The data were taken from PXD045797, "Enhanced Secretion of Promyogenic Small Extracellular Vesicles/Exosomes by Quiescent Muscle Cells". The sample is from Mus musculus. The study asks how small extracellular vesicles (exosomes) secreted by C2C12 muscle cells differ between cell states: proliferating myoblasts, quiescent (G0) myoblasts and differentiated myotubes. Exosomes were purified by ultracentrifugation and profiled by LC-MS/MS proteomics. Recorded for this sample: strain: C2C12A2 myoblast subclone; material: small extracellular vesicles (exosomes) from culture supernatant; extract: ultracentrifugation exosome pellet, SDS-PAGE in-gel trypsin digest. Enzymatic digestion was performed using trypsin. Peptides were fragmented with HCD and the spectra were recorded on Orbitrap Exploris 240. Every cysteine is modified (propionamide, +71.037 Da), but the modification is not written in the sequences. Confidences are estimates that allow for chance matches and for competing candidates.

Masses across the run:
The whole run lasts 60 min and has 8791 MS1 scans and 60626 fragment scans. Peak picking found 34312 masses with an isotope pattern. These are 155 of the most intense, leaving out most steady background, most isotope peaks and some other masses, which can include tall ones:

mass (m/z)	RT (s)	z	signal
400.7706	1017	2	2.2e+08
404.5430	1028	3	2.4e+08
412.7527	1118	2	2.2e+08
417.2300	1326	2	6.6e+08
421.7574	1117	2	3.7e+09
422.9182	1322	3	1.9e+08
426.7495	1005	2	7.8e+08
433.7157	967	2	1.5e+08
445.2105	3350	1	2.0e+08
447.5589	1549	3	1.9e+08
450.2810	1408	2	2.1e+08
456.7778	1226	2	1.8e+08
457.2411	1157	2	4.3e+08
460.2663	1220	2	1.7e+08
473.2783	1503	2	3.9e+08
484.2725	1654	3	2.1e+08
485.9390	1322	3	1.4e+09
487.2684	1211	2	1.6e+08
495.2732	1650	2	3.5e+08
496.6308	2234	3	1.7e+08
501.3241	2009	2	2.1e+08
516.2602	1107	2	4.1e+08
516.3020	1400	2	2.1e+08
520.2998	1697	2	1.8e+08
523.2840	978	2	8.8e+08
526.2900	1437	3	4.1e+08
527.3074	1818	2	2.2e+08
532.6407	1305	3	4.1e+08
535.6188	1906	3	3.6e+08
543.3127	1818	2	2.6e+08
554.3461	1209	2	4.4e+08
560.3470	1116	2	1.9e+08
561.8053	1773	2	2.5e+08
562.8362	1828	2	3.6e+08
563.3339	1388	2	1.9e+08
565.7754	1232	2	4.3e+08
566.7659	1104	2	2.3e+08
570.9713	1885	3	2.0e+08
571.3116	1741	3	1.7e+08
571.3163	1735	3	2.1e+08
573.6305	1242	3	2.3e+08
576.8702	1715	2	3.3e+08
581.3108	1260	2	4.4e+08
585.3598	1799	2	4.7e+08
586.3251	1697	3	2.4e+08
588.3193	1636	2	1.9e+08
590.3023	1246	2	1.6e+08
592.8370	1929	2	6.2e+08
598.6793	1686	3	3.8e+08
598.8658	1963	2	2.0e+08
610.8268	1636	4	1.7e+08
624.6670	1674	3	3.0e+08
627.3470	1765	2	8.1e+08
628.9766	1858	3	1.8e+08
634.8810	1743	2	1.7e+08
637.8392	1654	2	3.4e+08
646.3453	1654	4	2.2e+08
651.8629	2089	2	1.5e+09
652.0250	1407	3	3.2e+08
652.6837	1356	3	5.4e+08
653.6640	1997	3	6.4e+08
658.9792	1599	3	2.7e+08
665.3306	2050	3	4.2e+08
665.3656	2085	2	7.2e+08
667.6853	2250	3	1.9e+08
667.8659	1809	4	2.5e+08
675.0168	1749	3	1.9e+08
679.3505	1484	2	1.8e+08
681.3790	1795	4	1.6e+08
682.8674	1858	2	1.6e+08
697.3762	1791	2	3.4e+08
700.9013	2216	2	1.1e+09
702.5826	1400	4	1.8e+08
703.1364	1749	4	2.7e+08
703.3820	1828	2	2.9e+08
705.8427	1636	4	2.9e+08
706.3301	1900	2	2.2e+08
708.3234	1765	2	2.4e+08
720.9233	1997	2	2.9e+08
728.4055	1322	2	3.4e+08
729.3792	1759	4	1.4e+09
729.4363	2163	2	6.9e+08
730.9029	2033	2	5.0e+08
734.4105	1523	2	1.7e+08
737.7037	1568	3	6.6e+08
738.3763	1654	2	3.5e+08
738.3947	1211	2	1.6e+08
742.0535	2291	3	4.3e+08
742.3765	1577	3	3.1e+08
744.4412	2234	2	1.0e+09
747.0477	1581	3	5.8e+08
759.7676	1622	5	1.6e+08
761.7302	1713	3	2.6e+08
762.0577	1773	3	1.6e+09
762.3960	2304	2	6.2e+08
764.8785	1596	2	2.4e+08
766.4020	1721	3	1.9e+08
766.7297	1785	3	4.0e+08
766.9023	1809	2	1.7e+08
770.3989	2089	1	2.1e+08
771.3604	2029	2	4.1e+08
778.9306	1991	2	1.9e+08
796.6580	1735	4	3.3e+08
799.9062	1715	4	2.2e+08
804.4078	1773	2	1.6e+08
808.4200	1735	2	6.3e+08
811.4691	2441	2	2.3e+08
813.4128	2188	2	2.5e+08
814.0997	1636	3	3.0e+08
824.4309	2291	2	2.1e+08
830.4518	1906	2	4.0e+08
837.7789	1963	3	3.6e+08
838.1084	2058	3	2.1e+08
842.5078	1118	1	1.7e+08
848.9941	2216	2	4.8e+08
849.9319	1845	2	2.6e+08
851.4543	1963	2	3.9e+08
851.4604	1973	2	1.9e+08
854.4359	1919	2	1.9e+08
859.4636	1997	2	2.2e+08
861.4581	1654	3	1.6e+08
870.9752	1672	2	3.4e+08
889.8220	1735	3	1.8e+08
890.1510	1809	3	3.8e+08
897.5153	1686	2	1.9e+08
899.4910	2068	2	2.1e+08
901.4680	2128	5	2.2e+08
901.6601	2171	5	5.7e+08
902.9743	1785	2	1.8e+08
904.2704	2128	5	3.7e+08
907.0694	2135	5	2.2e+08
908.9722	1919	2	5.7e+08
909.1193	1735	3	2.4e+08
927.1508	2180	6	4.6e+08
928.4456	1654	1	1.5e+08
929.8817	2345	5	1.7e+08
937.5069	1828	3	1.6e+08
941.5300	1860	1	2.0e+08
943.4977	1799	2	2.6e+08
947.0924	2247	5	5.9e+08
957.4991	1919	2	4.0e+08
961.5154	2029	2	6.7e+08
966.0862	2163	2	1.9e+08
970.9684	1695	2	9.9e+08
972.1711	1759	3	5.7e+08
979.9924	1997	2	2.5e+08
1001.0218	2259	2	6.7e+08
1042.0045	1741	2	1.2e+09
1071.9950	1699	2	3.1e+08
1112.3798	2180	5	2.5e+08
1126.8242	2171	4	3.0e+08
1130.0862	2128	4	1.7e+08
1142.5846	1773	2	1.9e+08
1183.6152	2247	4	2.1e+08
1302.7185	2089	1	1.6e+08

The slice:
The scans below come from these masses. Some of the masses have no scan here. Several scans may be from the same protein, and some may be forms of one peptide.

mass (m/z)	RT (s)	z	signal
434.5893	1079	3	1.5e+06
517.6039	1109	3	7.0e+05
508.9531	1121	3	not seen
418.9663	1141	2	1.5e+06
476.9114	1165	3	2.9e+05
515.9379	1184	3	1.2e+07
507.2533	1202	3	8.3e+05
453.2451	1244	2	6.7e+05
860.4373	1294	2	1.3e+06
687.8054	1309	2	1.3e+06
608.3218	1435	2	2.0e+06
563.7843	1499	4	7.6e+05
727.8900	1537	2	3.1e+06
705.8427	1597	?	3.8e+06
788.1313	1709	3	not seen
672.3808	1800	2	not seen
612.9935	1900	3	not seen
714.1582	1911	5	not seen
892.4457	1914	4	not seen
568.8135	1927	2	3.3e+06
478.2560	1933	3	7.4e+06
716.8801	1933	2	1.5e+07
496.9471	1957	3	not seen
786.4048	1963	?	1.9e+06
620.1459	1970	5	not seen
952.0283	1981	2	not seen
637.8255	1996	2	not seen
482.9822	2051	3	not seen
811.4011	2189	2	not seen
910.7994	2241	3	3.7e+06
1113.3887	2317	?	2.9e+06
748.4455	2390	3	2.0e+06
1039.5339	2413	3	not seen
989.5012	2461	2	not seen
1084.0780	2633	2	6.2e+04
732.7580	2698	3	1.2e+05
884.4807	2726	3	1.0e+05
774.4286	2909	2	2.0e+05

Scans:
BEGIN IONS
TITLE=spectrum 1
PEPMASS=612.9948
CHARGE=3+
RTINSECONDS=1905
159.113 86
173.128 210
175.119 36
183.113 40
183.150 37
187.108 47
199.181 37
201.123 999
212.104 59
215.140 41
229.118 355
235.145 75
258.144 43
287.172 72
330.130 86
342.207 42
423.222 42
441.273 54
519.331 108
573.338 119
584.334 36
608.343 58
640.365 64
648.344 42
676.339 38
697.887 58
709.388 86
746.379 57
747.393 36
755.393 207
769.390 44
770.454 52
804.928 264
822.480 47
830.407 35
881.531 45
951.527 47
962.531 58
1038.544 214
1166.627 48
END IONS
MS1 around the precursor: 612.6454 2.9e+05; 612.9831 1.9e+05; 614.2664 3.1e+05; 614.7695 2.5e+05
Potential peptides:
- DLVDDLKSELTGKFEK - good
From: Annexin A5 (Anxa5, P48036)
Interpreted peaks: 201.123 a_2; 215.140 internal-LT; 229.118 b_2; 258.144 y_2-H2O; 287.172 internal-TGK; 330.130 internal-VDD; 423.222 y_3; 608.343 y_5; 640.365 y_11^2+; 697.887 y_12^2+; 709.388 y_6; 746.379 y_13-H2O^2+; 755.393 y_13^2+; 804.928 y_14^2+; 822.480 y_7; 951.527 y_8; 1038.544 y_9; 1166.627 y_10

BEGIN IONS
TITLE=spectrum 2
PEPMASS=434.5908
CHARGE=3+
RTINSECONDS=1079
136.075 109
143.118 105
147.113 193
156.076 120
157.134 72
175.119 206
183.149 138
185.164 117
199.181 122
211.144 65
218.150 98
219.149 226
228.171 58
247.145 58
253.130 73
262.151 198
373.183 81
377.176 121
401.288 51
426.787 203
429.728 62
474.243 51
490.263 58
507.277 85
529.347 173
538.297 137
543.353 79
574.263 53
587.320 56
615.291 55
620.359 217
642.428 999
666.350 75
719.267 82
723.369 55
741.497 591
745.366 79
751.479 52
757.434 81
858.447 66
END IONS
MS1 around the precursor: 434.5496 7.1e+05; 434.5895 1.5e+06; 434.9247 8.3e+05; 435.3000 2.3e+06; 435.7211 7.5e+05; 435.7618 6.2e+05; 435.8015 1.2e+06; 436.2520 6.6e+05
Potential peptides:
- LLHDHELLLAK - firm
From: Coiled-coil domain-containing protein 141 (Ccdc141, E9Q8Q6)
Interpreted peaks: 147.113 y_1; 199.181 a_2; 218.150 y_2; 373.183 b_6^2+; 429.728 b_7^2+; 538.297 y_9^2+; 745.366 b_6; 858.447 b_7

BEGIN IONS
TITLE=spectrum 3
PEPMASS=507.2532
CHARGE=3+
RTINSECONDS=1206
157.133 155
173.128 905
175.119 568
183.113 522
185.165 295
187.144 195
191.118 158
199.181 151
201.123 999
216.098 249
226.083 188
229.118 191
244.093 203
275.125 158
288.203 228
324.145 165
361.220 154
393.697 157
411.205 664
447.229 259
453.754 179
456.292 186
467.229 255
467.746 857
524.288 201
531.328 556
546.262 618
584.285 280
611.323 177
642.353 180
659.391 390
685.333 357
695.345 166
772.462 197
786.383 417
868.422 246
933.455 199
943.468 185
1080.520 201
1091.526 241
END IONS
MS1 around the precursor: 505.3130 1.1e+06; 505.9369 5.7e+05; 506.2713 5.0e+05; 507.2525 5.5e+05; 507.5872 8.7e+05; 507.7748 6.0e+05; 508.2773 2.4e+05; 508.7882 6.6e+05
Potential peptides:
- EVSISAFTTHSQGR - firm
From: Tsukushi (Tsku, Q8CBR6)
Interpreted peaks: 175.119 y_1; 201.123 a_2; 229.118 b_2; 393.697 y_7^2+; 447.229 y_4; 467.229 y_8^2+; 546.262 y_10^2+; 584.285 y_5; 685.333 y_6; 786.383 y_7; 933.455 y_8; 1091.526 y_10

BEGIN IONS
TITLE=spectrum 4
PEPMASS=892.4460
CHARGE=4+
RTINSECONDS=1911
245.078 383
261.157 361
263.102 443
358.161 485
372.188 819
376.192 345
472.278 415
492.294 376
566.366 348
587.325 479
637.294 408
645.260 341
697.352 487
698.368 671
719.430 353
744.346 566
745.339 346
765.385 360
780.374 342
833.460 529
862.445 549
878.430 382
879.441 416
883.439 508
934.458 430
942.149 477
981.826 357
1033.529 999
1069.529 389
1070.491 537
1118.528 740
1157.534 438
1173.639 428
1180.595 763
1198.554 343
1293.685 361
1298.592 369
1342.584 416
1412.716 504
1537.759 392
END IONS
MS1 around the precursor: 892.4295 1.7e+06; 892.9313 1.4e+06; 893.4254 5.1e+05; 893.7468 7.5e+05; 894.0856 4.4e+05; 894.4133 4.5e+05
Potential peptides:
- FSQMLHPIFEEASDVIKEEYPDKNQVVFAR - tentative
From: Endoplasmic reticulum resident protein 44 (Erp44, Q9D1Q6), if the peptide is right
Interpreted peaks: 376.192 y_3-NH3; 492.294 y_4; 587.325 y_10^2+; 719.430 y_6; 744.346 b_6; 833.460 y_7; 1173.639 y_10

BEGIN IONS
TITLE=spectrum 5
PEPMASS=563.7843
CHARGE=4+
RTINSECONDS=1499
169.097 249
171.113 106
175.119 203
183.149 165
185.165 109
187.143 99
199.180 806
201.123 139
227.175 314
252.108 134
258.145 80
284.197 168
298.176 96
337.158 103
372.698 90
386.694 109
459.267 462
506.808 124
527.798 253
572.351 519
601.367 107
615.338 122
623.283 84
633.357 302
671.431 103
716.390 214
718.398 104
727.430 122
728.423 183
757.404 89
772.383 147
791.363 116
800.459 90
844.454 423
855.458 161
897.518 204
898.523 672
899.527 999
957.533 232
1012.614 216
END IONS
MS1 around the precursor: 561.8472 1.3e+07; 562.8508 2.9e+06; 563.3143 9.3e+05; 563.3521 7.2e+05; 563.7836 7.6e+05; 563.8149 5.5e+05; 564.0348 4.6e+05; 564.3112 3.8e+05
Potential peptides:
- NHEELKVDEETQEVLGNLR - good
From: 45 kDa calcium-binding protein (Sdf4, Q61112)
Interpreted peaks: 175.119 y_1; 252.108 b_2; 459.267 y_4; 572.351 y_5; 623.283 b_5; 671.431 y_6; 791.363 b_13^2+; 800.459 y_7

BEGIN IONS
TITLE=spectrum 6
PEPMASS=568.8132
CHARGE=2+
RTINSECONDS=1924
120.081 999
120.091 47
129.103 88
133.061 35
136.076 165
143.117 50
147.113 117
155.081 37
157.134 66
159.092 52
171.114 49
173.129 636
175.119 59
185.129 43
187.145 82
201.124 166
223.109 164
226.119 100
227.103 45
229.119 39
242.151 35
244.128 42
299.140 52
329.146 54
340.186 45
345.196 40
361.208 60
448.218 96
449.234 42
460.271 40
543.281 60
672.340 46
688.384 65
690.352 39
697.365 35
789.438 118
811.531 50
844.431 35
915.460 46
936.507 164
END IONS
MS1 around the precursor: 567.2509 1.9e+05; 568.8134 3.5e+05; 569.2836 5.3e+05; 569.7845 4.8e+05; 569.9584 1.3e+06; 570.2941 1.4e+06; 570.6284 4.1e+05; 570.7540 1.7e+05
Potential peptides:
- SLFTDLVVDK - firm
From: Alpha-2-macroglobulin-P (A2m, Q6GQT1)
Interpreted peaks: 120.081 immonium F; 129.103 y_1-H2O; 147.113 y_1; 173.129 a_2; 201.124 b_2; 229.119 internal-DL; 244.128 y_2-H2O; 361.208 y_3; 449.234 b_4; 460.271 y_4; 688.384 y_6; 789.438 y_7; 936.507 y_8

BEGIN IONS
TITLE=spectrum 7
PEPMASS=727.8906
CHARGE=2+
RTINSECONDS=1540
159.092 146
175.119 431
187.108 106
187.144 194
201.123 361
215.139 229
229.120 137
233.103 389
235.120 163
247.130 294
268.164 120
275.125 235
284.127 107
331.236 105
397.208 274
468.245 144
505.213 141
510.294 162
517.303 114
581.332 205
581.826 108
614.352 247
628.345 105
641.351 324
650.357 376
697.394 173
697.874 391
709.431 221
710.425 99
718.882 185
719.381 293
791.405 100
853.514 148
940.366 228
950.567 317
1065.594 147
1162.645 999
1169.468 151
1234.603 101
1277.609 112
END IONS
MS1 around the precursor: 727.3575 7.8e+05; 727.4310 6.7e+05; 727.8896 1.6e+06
Potential peptides: no confident match

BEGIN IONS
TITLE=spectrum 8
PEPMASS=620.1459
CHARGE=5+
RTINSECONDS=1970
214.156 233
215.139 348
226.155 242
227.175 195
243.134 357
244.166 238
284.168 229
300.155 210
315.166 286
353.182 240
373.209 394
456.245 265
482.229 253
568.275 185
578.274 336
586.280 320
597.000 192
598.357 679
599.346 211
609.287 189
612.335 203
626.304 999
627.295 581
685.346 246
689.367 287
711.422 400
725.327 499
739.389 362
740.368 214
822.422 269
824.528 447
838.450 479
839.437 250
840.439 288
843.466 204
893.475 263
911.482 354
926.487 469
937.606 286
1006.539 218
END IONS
Potential peptides:
- VAEGTQVLELPFKGDDITM(ox)VLILPKPEK - tentative
- VAEGTQVIELPFKGDDITM(ox)VLILPKPEK - tentative
The sequence fits with Ile and with Leu.
Interpreted peaks (top candidate): 300.155 b_3; 373.209 y_3; 568.275 b_6-H2O; 586.280 b_6; 598.357 y_5; 685.346 b_7; 824.528 y_7; 937.606 y_8

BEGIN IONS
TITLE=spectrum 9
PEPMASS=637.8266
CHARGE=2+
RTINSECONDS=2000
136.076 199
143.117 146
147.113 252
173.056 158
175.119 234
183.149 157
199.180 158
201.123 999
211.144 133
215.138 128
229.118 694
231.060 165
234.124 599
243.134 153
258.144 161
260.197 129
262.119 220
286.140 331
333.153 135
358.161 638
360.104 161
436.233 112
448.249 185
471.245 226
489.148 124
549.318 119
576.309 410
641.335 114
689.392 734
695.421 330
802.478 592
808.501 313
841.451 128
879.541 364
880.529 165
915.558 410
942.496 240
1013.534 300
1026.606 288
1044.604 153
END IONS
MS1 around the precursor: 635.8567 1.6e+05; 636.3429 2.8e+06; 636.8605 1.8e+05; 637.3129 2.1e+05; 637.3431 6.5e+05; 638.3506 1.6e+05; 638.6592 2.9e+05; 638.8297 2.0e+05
Potential peptides:
- NFATSLYSMIK - firm
From: Annexin A5 (Anxa5, P48036)
Interpreted peaks: 136.076 immonium Y; 147.113 y_1; 234.124 a_2; 260.197 y_2; 262.119 b_2; 333.153 b_3; 641.335 y_5; 841.451 y_7; 942.496 y_8; 1013.534 y_9
Probably co-isolated: DGLLDDEEFALANHLIK [z=3] - 173.056 b_2; 286.140 b_3; 695.421 y_6; 808.501 y_7; 879.541 y_8; 1026.606 y_9

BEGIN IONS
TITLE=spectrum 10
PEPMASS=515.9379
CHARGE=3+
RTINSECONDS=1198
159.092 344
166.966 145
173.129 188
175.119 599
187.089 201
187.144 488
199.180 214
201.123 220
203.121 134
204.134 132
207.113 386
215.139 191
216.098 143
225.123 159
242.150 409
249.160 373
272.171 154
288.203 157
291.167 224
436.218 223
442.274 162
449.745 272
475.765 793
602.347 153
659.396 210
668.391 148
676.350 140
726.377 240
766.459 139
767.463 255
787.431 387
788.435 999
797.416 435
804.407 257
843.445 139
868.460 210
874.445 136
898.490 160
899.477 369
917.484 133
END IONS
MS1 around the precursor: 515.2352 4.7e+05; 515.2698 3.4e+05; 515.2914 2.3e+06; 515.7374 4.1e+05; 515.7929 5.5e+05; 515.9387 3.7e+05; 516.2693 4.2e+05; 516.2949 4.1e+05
Potential peptides: unassigned

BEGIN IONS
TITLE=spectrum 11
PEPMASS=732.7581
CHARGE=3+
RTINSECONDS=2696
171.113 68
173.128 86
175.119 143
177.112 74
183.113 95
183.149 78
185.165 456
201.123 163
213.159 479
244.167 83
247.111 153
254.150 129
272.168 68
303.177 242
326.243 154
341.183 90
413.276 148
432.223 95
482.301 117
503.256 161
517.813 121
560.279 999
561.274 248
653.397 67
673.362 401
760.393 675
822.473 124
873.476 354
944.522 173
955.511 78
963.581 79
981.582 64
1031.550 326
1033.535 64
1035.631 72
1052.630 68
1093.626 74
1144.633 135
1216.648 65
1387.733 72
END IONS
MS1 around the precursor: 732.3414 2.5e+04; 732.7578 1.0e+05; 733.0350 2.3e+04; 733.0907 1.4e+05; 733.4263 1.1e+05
Potential peptides:
- VLLSPLSVATALSALSLGAEQR - firm
From: Pigment epithelium-derived factor (SERPINF1, Q95121, Bos taurus), a common contaminant
Interpreted peaks: 171.113 internal-VA; 173.128 internal-LS-CO; 175.119 y_1; 183.113 internal-LS-H2O; 185.165 a_2; 201.123 internal-LS; 213.159 b_2; 303.177 y_2; 326.243 b_3; 413.276 b_4; 432.223 y_3; 503.256 y_4; 560.279 y_5; 673.362 y_6; 760.393 y_7; 873.476 y_8; 944.522 y_9; 963.581 b_10-H2O; 1031.550 y_10; 1052.630 b_11; 1144.633 y_11

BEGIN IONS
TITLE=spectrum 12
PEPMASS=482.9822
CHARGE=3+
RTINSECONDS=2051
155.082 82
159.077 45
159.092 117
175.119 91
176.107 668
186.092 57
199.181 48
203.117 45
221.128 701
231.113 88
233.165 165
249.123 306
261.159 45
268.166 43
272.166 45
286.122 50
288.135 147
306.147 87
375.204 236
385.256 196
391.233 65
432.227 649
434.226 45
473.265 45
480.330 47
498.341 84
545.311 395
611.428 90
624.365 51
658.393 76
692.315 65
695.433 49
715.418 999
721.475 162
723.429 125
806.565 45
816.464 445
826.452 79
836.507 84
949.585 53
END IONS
Potential peptides:
- AWRPLVLLIPLR - good
From: Cysteine protease ATG4B (Atg4b, Q8BGE6)
Interpreted peaks: 159.092 immonium W; 175.119 y_1; 385.256 y_3; 480.330 y_4-H2O; 498.341 y_4; 611.428 y_5; 624.365 b_5; 695.433 a_6; 723.429 b_6; 806.565 y_7-NH3; 836.507 b_7; 949.585 b_8

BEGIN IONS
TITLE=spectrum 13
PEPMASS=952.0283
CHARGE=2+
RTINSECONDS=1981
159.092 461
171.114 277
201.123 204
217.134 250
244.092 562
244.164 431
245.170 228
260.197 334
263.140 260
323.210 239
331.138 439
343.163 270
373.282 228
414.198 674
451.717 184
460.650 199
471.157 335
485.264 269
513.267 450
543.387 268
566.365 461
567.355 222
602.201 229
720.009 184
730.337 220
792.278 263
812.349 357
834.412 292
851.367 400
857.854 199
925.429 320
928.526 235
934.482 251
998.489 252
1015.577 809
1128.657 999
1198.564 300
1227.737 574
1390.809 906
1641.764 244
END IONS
Potential peptides:
- GIQDVYVLSEQQGLLLK - firm
From: Major vault protein (Mvp, Q9EQK5)
Interpreted peaks: 171.114 b_2; 260.197 y_2; 343.163 internal-QDV; 373.282 y_3; 414.198 b_4; 513.267 b_5; 543.387 y_5; 1015.577 y_9; 1128.657 y_10; 1227.737 y_11; 1390.809 y_12

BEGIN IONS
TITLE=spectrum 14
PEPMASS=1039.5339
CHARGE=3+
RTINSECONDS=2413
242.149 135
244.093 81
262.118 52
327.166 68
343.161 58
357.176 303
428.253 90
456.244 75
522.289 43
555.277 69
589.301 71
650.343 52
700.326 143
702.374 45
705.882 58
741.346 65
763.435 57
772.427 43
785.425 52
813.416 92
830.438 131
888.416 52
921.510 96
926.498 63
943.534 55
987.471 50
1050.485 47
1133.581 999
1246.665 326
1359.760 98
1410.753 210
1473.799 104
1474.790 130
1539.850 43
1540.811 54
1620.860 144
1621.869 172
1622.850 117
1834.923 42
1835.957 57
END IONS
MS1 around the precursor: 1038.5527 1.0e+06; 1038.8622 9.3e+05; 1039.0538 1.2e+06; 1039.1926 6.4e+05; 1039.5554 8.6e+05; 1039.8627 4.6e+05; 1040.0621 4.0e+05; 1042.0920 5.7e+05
Potential peptides:
- VMSEM(ox)LTELVPTQVEPADLELLQELNR via the M+3 peak - speculative
- VM(ox)SEMLTELVPTQVEPADLELLQELNR via the M+3 peak - speculative
The peaks do not settle the modification site.
From: Target of Myb1 membrane trafficking protein (Tom1, O88746), if the peptide is right
Interpreted peaks (top candidate): 705.882 y_12^2+; 772.427 y_6; 1050.485 b_9; 1410.753 y_12; 1620.860 y_14-H2O; 1621.869 y_14-NH3

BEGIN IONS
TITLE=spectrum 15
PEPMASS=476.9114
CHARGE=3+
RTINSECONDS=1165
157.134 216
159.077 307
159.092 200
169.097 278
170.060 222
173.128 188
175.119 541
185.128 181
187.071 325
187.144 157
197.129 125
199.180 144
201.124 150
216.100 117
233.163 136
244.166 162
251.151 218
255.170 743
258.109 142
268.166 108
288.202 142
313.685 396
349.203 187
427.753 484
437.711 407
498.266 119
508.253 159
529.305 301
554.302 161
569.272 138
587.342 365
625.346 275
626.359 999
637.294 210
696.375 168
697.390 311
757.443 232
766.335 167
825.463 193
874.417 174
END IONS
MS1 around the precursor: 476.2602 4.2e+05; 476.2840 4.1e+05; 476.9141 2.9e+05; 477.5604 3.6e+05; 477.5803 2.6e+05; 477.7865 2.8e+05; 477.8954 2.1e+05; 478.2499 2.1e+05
Potential peptides:
- THSPPPDAPRPEK - good
From: Glutamate receptor ionotropic, NMDA 2D (Grin2d, Q03391)
Interpreted peaks: 313.685 y_5^2+; 349.203 y_6^2+; 529.305 y_4; 626.359 y_5; 697.390 y_6

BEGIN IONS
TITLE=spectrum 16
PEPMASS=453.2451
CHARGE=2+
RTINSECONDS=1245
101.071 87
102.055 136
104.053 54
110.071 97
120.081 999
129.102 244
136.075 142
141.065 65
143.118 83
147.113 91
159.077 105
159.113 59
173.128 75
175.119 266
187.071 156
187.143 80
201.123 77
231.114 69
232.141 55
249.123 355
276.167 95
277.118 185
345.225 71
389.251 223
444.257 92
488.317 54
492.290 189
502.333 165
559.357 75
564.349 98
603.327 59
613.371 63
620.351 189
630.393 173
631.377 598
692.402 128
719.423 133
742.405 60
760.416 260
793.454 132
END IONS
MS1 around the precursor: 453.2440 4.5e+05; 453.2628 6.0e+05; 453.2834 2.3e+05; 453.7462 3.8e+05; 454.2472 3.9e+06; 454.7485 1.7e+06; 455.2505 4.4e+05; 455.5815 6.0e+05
Potential peptides:
- GEVQFLGR - firm
From: Beta-1,4-galactosyltransferase 5 (B4galt5, Q9JMK0) (or a close relative)
Interpreted peaks: 101.071 immonium Q; 102.055 immonium E; 120.081 immonium F; 159.077 a_2; 175.119 y_1; 187.071 b_2; 232.141 y_2; 345.225 y_3; 492.290 y_4; 603.327 y_5-NH3; 620.351 y_5; 719.423 y_6

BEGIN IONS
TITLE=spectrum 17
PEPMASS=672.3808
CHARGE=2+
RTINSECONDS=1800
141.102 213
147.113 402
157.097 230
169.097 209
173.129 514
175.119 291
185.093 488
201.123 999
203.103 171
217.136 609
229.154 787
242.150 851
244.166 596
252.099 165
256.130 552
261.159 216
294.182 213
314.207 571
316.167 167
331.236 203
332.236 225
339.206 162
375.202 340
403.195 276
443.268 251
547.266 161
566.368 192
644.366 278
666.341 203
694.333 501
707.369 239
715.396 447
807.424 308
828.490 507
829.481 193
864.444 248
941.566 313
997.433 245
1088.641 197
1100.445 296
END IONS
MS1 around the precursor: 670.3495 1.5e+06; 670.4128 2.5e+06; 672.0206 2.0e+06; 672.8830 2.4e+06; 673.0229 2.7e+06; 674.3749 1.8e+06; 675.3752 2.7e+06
Potential peptides:
- SPAFILAAESLPK - firm
From: Collagen alpha-3(VI) chain (Col6a3, E9PWQ3)
Interpreted peaks: 147.113 y_1; 157.097 a_2; 185.093 b_2; 244.166 y_2; 256.130 b_3; 316.167 internal-PAF; 375.202 a_4; 403.195 b_4; 644.366 y_6; 715.396 y_7; 828.490 y_8; 941.566 y_9; 1088.641 y_10

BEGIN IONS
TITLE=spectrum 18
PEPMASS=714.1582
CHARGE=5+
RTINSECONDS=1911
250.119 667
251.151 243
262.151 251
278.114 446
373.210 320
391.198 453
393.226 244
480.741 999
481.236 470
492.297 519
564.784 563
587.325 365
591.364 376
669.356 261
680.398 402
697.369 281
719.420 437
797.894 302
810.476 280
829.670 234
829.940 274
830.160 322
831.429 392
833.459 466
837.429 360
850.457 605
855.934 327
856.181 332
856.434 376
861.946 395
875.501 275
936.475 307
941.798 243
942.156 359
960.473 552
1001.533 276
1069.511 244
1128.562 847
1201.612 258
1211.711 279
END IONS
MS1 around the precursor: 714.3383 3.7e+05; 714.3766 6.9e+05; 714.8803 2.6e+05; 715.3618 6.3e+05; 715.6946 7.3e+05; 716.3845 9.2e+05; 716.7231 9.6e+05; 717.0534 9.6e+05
Potential peptides:
- FSQMLHPIFEEASDVIKEEYPDKNQVVFAR - good
From: Endoplasmic reticulum resident protein 44 (Erp44, Q9D1Q6)
Interpreted peaks: 393.226 y_3; 492.297 y_4; 587.325 y_10^2+; 591.364 y_5; 719.420 y_6; 797.894 y_13^2+; 833.459 y_7; 861.946 y_14^2+; 936.475 b_8-H2O; 941.798 y_24^3+

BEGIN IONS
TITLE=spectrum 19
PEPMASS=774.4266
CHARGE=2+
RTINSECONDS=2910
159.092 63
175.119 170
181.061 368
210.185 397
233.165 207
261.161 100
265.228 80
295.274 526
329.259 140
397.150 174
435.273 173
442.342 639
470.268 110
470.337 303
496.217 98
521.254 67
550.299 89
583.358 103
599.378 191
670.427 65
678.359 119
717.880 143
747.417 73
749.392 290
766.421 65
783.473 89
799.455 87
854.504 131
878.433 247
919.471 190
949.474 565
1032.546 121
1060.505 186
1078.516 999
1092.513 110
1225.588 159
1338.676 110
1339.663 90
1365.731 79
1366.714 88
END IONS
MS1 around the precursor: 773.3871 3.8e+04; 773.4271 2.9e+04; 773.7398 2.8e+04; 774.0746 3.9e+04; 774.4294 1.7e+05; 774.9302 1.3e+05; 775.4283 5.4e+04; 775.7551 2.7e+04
Potential peptides:
- LKTLVDEENAFLR - fair
From: Centlein (Cntln, A2AM05), if the peptide is right
Interpreted peaks: 175.119 y_1; 435.273 y_3; 678.359 b_12-H2O^2+; 717.880 y_12^2+; 749.392 y_6; 799.455 b_7; 878.433 y_7; 1092.513 y_9

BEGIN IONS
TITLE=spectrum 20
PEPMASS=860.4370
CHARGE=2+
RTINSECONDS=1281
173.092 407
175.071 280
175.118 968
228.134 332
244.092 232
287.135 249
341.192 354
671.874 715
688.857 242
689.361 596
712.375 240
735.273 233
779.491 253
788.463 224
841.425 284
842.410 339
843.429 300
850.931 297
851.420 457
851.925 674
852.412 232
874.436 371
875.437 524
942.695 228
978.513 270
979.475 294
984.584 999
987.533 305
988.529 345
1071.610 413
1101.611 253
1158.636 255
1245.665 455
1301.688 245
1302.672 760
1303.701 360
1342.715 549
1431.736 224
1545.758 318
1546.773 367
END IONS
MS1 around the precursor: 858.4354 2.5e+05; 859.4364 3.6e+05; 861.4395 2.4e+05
Potential peptides: unidentified
Part of the spectrum fits: TANEGGSLLYEQLGHK [z=2] - 173.092 b_2; 287.135 b_3; 341.192 y_3; 874.436 y_7; 987.533 y_8; 1301.688 y_12

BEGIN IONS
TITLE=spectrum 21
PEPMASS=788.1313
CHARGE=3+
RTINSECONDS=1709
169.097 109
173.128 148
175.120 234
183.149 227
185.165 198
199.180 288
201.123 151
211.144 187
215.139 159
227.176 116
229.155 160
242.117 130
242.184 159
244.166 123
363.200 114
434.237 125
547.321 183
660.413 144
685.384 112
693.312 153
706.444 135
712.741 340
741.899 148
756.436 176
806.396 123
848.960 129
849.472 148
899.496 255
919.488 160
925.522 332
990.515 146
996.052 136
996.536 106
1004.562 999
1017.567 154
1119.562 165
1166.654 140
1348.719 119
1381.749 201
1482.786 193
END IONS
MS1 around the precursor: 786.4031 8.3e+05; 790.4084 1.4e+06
Potential peptides:
- LLKPITTLTSQQIHQILASTR - firm
From: a variant or close relative of Collagen alpha-3(VI) chain (Col6a3, E9PWQ3)
Interpreted peaks: 175.120 y_1; 183.149 internal-PI-CO; 199.180 a_2; 211.144 internal-PI; 215.139 internal-IT; 227.176 b_2; 363.200 y_3; 434.237 y_4; 547.321 y_5; 660.413 y_6; 712.741 y_19^3+; 741.899 y_13^2+; 848.960 y_15^2+; 899.496 y_16^2+; 925.522 y_8; 996.052 y_18-NH3^2+; 1004.562 y_18^2+; 1166.654 y_10; 1381.749 y_12; 1482.786 y_13

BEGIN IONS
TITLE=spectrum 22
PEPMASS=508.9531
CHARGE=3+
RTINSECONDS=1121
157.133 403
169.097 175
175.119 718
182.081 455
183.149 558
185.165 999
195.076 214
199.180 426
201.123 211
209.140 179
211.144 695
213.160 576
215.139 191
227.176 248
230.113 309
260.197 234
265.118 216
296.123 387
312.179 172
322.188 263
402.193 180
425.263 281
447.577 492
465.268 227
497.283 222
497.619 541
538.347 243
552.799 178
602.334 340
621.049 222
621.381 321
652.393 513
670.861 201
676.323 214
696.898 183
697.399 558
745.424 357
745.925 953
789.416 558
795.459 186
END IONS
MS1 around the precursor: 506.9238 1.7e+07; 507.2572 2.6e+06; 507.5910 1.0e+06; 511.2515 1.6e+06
Potential peptides:
- ALHVDLSHNLIHR - firm
From: Tsukushi (Tsku, Q8CBR6)
Interpreted peaks: 157.133 a_2; 175.119 y_1; 312.179 y_2; 322.188 b_3; 425.263 y_3; 447.577 y_11^3+; 538.347 y_4; 552.799 y_9^2+; 602.334 y_10^2+; 652.393 y_5; 670.861 y_11^2+

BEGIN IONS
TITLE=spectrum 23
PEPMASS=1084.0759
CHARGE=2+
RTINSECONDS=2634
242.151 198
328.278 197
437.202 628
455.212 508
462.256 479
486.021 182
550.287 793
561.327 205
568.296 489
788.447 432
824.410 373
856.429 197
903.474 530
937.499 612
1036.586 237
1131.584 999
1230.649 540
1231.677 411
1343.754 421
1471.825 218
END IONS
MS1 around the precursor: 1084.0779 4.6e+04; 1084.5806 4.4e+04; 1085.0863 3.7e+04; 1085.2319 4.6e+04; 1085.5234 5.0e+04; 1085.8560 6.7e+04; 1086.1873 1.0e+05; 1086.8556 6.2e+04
Potential peptides:
- (pyro)-QIETLQQLVEVDGGIVSEVK - firm
From: Angiopoietin-related protein 2 (Angptl2, Q9R045)
Interpreted peaks: 242.151 internal-LQ; 437.202 b_4-H2O; 455.212 b_4; 462.256 y_4; 550.287 b_5-H2O; 561.327 y_5; 568.296 b_5; 788.447 y_8; 824.410 b_7; 903.474 y_9; 937.499 b_8; 1036.586 b_9; 1131.584 y_11; 1230.649 y_12; 1343.754 y_13; 1471.825 y_14

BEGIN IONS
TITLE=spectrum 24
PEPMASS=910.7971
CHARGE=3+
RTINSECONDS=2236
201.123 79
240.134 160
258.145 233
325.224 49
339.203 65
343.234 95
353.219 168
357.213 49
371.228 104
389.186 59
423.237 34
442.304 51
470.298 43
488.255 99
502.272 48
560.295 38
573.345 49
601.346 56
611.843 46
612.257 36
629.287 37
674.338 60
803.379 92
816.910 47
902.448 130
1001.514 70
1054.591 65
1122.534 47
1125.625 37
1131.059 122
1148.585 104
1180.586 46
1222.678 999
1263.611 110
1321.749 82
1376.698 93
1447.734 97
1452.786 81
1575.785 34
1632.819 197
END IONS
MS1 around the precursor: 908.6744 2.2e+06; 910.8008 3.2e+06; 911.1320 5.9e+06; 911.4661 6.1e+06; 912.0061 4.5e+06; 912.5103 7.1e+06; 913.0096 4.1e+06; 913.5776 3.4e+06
Potential peptides:
- GLSLVGGESANIGQALDFVVENHFTR - firm
From: Collagen alpha-3(VI) chain (Col6a3, E9PWQ3)
Interpreted peaks: 201.123 internal-LS; 240.134 b_3-H2O; 258.145 b_3; 343.234 a_4; 353.219 b_4-H2O; 357.213 internal-SLVG; 371.228 b_4; 423.237 y_3; 442.304 a_5; 470.298 b_5; 560.295 y_4; 674.338 y_5; 803.379 y_6; 816.910 y_14^2+; 902.448 y_7; 1001.514 y_8; 1122.534 y_21-NH3^2+; 1131.059 y_21^2+; 1148.585 y_9; 1180.586 y_22^2+; 1263.611 y_10; 1376.698 y_11; 1447.734 y_12; 1575.785 y_13; 1632.819 y_14

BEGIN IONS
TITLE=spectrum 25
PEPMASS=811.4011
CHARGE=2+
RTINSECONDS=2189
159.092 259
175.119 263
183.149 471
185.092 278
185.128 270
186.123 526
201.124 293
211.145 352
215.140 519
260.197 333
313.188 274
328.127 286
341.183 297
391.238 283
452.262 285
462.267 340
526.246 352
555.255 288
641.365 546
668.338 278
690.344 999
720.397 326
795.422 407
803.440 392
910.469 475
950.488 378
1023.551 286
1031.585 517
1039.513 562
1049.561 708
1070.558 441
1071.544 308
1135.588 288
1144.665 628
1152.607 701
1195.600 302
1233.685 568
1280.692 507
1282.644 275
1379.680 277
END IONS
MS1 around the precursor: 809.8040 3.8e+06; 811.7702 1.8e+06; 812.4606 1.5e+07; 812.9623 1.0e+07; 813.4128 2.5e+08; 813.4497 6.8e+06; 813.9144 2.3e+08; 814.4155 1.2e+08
Potential peptides:
- ELPSGVEELLNLGHD - good
From: Major vault protein (Mvp, Q9EQK5)
Interpreted peaks: 215.140 a_2; 328.127 y_3; 341.183 internal-PSGV; 555.255 y_5; 668.338 y_6; 690.344 y_13^2+; 910.469 y_8; 1039.513 y_9; 1049.561 b_10-H2O; 1195.600 y_11; 1282.644 y_12; 1379.680 y_13

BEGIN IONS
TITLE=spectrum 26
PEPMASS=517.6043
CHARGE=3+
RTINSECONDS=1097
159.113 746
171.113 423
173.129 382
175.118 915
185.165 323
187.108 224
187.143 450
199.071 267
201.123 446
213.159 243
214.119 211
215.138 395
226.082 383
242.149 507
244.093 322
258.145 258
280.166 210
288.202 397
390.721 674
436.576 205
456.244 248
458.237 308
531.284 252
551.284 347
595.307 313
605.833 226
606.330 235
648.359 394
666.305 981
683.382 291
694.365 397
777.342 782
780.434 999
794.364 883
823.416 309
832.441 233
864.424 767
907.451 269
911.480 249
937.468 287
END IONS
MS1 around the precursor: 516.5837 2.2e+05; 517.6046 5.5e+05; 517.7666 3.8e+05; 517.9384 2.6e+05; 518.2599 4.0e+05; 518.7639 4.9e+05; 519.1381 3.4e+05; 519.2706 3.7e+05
Potential peptides:
- ENPSLVMPPKPADR - firm
From: Protein flightless-1 homolog (Flii, Q9JJ28)
Interpreted peaks: 175.118 y_1; 226.082 b_2-H2O; 244.093 b_2; 390.721 y_7^2+; 436.576 y_12^3+; 456.244 y_8^2+; 458.237 y_4; 605.833 y_11^2+; 606.330 y_11^2+ iso1; 683.382 y_6; 780.434 y_7; 911.480 y_8

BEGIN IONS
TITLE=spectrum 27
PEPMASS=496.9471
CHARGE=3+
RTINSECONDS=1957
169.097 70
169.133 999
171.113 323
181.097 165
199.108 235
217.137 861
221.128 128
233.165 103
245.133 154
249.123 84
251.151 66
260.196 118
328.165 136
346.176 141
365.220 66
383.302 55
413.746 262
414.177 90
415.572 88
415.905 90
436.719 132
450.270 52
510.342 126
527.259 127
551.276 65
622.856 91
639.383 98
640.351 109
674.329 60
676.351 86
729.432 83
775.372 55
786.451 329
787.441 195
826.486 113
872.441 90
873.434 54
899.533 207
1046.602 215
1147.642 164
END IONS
Potential peptides:
- IMPTFIFEHIIK - firm
From: Syntenin-1 (Sdcbp, O08992)
Interpreted peaks: 217.137 a_2; 245.133 b_2; 260.196 y_2; 328.165 internal-PTF-H2O; 346.176 internal-PTF; 414.177 internal-FEH; 415.572 y_10^3+; 415.905 y_10^3+ iso1; 450.270 y_7^2+; 510.342 y_4; 527.259 internal-IFEH; 622.856 y_10^2+; 639.383 y_5; 786.451 y_6; 899.533 y_7; 1046.602 y_8; 1147.642 y_9

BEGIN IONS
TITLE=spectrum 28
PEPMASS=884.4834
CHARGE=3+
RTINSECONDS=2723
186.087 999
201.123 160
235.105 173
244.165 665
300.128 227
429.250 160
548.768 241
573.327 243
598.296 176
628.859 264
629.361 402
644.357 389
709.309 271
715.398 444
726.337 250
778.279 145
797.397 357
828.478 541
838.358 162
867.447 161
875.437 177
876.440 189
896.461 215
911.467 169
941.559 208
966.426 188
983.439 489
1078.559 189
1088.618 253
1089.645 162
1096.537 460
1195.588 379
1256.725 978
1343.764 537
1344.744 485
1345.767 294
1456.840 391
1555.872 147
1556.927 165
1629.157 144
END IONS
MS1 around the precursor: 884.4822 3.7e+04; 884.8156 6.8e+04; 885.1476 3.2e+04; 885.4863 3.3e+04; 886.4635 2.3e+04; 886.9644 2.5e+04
Compared with scan 17, this peptide measures about 1307.68 Da heavier. Shared peaks include that scan's y_2, y_6, y_7, y_8, y_9 and y_10.
Potential peptides:
- NANPSELEQIVLSPAFILAAESLPK - firm
From: Collagen alpha-3(VI) chain (Col6a3, E9PWQ3)
Interpreted peaks: 186.087 b_2; 201.123 internal-LS; 244.165 y_2; 300.128 b_3; 429.250 internal-PAFI; 573.327 y_5; 628.859 y_12^2+; 629.361 y_12^2+ iso1; 644.357 y_6; 709.309 b_7-NH3; 715.398 y_7; 726.337 b_7; 828.478 y_8; 838.358 b_8-NH3; 941.559 y_9; 966.426 b_9-NH3; 983.439 b_9; 1088.618 y_10; 1096.537 b_10; 1195.588 b_11; 1256.725 y_12; 1343.764 y_13; 1456.840 y_14

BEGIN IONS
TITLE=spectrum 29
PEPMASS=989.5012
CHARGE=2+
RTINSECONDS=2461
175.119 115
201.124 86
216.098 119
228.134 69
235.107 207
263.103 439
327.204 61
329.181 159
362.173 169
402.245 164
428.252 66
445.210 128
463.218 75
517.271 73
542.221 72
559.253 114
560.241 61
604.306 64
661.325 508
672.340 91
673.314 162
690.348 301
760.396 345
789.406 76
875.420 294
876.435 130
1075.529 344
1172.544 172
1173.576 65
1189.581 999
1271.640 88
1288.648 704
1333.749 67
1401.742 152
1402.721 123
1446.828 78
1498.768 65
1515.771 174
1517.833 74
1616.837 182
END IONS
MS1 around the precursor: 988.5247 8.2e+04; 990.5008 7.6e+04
Potential peptides:
- DFVTNLVNSLDVGSDNIR - firm
From: Collagen alpha-3(VI) chain (Col6a3, E9PWQ3)
Interpreted peaks: 175.119 y_1; 201.124 internal-VT; 216.098 internal-TN; 228.134 internal-NL; 235.107 a_2; 263.103 b_2; 327.204 internal-NLV; 329.181 internal-TNL; 362.173 b_3; 402.245 y_3; 428.252 internal-VTNL; 445.210 b_4-H2O; 463.218 b_4; 517.271 y_4; 559.253 b_5-H2O; 560.241 b_5-NH3; 604.306 y_5; 661.325 y_6; 672.340 b_6-H2O; 673.314 b_6-NH3; 690.348 b_6; 760.396 y_7; 789.406 b_7; 875.420 y_8; 1075.529 y_10; 1172.544 y_11-NH3; 1189.581 y_11; 1271.640 y_12-NH3; 1288.648 y_12; 1401.742 y_13; 1498.768 y_14-NH3; 1515.771 y_14; 1616.837 y_15

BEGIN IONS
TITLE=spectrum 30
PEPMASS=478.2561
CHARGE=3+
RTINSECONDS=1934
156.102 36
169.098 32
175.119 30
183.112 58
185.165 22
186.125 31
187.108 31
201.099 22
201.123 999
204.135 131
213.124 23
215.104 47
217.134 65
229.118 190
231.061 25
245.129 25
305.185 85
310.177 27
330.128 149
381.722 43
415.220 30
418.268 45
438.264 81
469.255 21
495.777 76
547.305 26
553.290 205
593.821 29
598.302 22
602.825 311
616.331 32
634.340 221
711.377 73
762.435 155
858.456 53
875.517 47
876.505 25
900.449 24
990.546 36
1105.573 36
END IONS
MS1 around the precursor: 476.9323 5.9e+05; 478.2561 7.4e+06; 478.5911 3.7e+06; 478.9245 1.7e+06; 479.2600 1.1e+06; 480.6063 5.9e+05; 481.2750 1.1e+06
Against scan 1, this peptide measures about 404.22 Da lighter. Recurring here: scan 1's b_2. Moved by the same mass, divided by the ion's charge: that scan's y_7 to 418.268 (y_4 here), y_8 to 547.305 (y_5 here), y_9 to 634.340 (y_6 here), y_11^2+ to 438.264 (y_8^2+ here), y_12^2+ to 495.777 (y_9^2+ here).
Potential peptides:
- DLVDDLKSELTGK - firm
From: Annexin A5 (Anxa5, P48036)
Interpreted peaks: 186.125 y_2-H2O; 187.108 y_2-NH3; 201.123 a_2; 204.135 y_2; 215.104 internal-VD; 229.118 b_2; 231.061 internal-DD; 305.185 y_3; 310.177 b_3-H2O; 330.128 internal-VDD; 381.722 y_7^2+; 418.268 y_4; 438.264 y_8^2+; 495.777 y_9^2+; 547.305 y_5; 553.290 y_10^2+; 593.821 y_11-H2O^2+; 602.825 y_11^2+; 616.331 y_6-H2O; 634.340 y_6; 762.435 y_7; 875.517 y_8; 990.546 y_9; 1105.573 y_10

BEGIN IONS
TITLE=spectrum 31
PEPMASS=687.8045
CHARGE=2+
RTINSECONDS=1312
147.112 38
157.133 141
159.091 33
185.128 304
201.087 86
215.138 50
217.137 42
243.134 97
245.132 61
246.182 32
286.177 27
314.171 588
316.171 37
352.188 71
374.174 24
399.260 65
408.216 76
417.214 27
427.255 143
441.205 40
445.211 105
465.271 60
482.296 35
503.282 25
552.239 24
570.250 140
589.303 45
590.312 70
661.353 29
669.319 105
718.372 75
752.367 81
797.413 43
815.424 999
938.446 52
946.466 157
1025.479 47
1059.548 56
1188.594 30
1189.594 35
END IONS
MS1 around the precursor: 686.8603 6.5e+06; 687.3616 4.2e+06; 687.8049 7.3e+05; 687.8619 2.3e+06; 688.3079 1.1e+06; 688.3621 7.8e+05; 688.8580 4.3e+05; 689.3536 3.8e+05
Potential peptides:
- ADYSWYQAGSAR - good
From: Immunoglobulin superfamily member 8 (Igsf8, Q8R366)
Interpreted peaks: 159.091 immonium W; 589.303 y_6; 752.367 y_7; 938.446 y_8; 1025.479 y_9

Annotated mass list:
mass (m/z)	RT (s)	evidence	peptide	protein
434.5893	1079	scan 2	LLHDHELLLAK	Ccdc141
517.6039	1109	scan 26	ENPSLVMPPKPADR	Flii
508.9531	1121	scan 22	ALHVDLSHNLIHR	Tsku
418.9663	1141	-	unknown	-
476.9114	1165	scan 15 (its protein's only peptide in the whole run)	THSPPPDAPRPEK	Grin2d (rests on one peptide)
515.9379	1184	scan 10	unknown	-
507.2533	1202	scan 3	EVSISAFTTHSQGR	Tsku
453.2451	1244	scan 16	GEVQFLGR	B4galt5 (or a close relative)
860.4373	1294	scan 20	unknown	-
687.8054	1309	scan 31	ADYSWYQAGSAR	Igsf8
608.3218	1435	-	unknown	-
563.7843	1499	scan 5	NHEELKVDEETQEVLGNLR	Sdf4
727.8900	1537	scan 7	unknown	-
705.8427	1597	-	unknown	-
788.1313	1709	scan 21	LLKPITTLTSQQIHQILASTR	a variant or close relative of Col6a3
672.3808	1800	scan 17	SPAFILAAESLPK	Col6a3
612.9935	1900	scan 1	DLVDDLKSELTGKFEK	Anxa5
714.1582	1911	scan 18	FSQMLHPIFEEASDVIKEEYPDKNQVVFAR	Erp44
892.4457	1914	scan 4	FSQMLHPIFEEASDVIKEEYPDKNQVVFAR (uncertain)	Erp44, if the peptide is right
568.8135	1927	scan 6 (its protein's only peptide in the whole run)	SLFTDLVVDK	A2m (rests on one peptide)
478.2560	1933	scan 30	DLVDDLKSELTGK	Anxa5
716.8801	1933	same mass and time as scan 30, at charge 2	DLVDDLKSELTGK	Anxa5
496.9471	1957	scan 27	IMPTFIFEHIIK	Sdcbp
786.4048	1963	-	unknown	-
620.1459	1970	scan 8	VAEGTQVLELPFKGDDITM(ox)VLILPKPEK (I or L uncertain)	-
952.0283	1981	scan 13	GIQDVYVLSEQQGLLLK	Mvp
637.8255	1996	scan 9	NFATSLYSMIK	Anxa5
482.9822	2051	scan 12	AWRPLVLLIPLR	Atg4b
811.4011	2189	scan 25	ELPSGVEELLNLGHD	Mvp
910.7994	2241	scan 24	GLSLVGGESANIGQALDFVVENHFTR	Col6a3
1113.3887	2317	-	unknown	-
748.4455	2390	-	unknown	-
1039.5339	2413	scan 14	VMSEM(ox)LTELVPTQVEPADLELLQELNR via the M+3 peak (only a guess)	Tom1, if the peptide is right
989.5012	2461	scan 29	DFVTNLVNSLDVGSDNIR	Col6a3
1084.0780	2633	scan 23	(pyro)-QIETLQQLVEVDGGIVSEVK	Angptl2
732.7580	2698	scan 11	VLLSPLSVATALSALSLGAEQR	SERPINF1 of Bos taurus, a contaminant
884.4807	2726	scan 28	NANPSELEQIVLSPAFILAAESLPK	Col6a3
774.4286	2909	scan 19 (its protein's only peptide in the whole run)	LKTLVDEENAFLR (uncertain)	Cntln, if the peptide is right (rests on one peptide)

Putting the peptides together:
- Scans 1, 9 and 30: 3 peptides of Annexin A5 (Anxa5, P48036). These scans cover residues 62-77 and 289-299 of its 319 residues.
- Scans 3 and 22: 2 peptides of Tsukushi (Tsku, Q8CBR6). These scans cover residues 146-172 of its 354 residues.
- Scans 13 and 25: 2 peptides of Major vault protein (Mvp, Q9EQK5). These scans cover residues 319-335 and 418-432 of its 861 residues.
- Scans 17, 21, 24, 28 and 29: 5 peptides of Collagen alpha-3(VI) chain (Col6a3, E9PWQ3) or of its close relatives.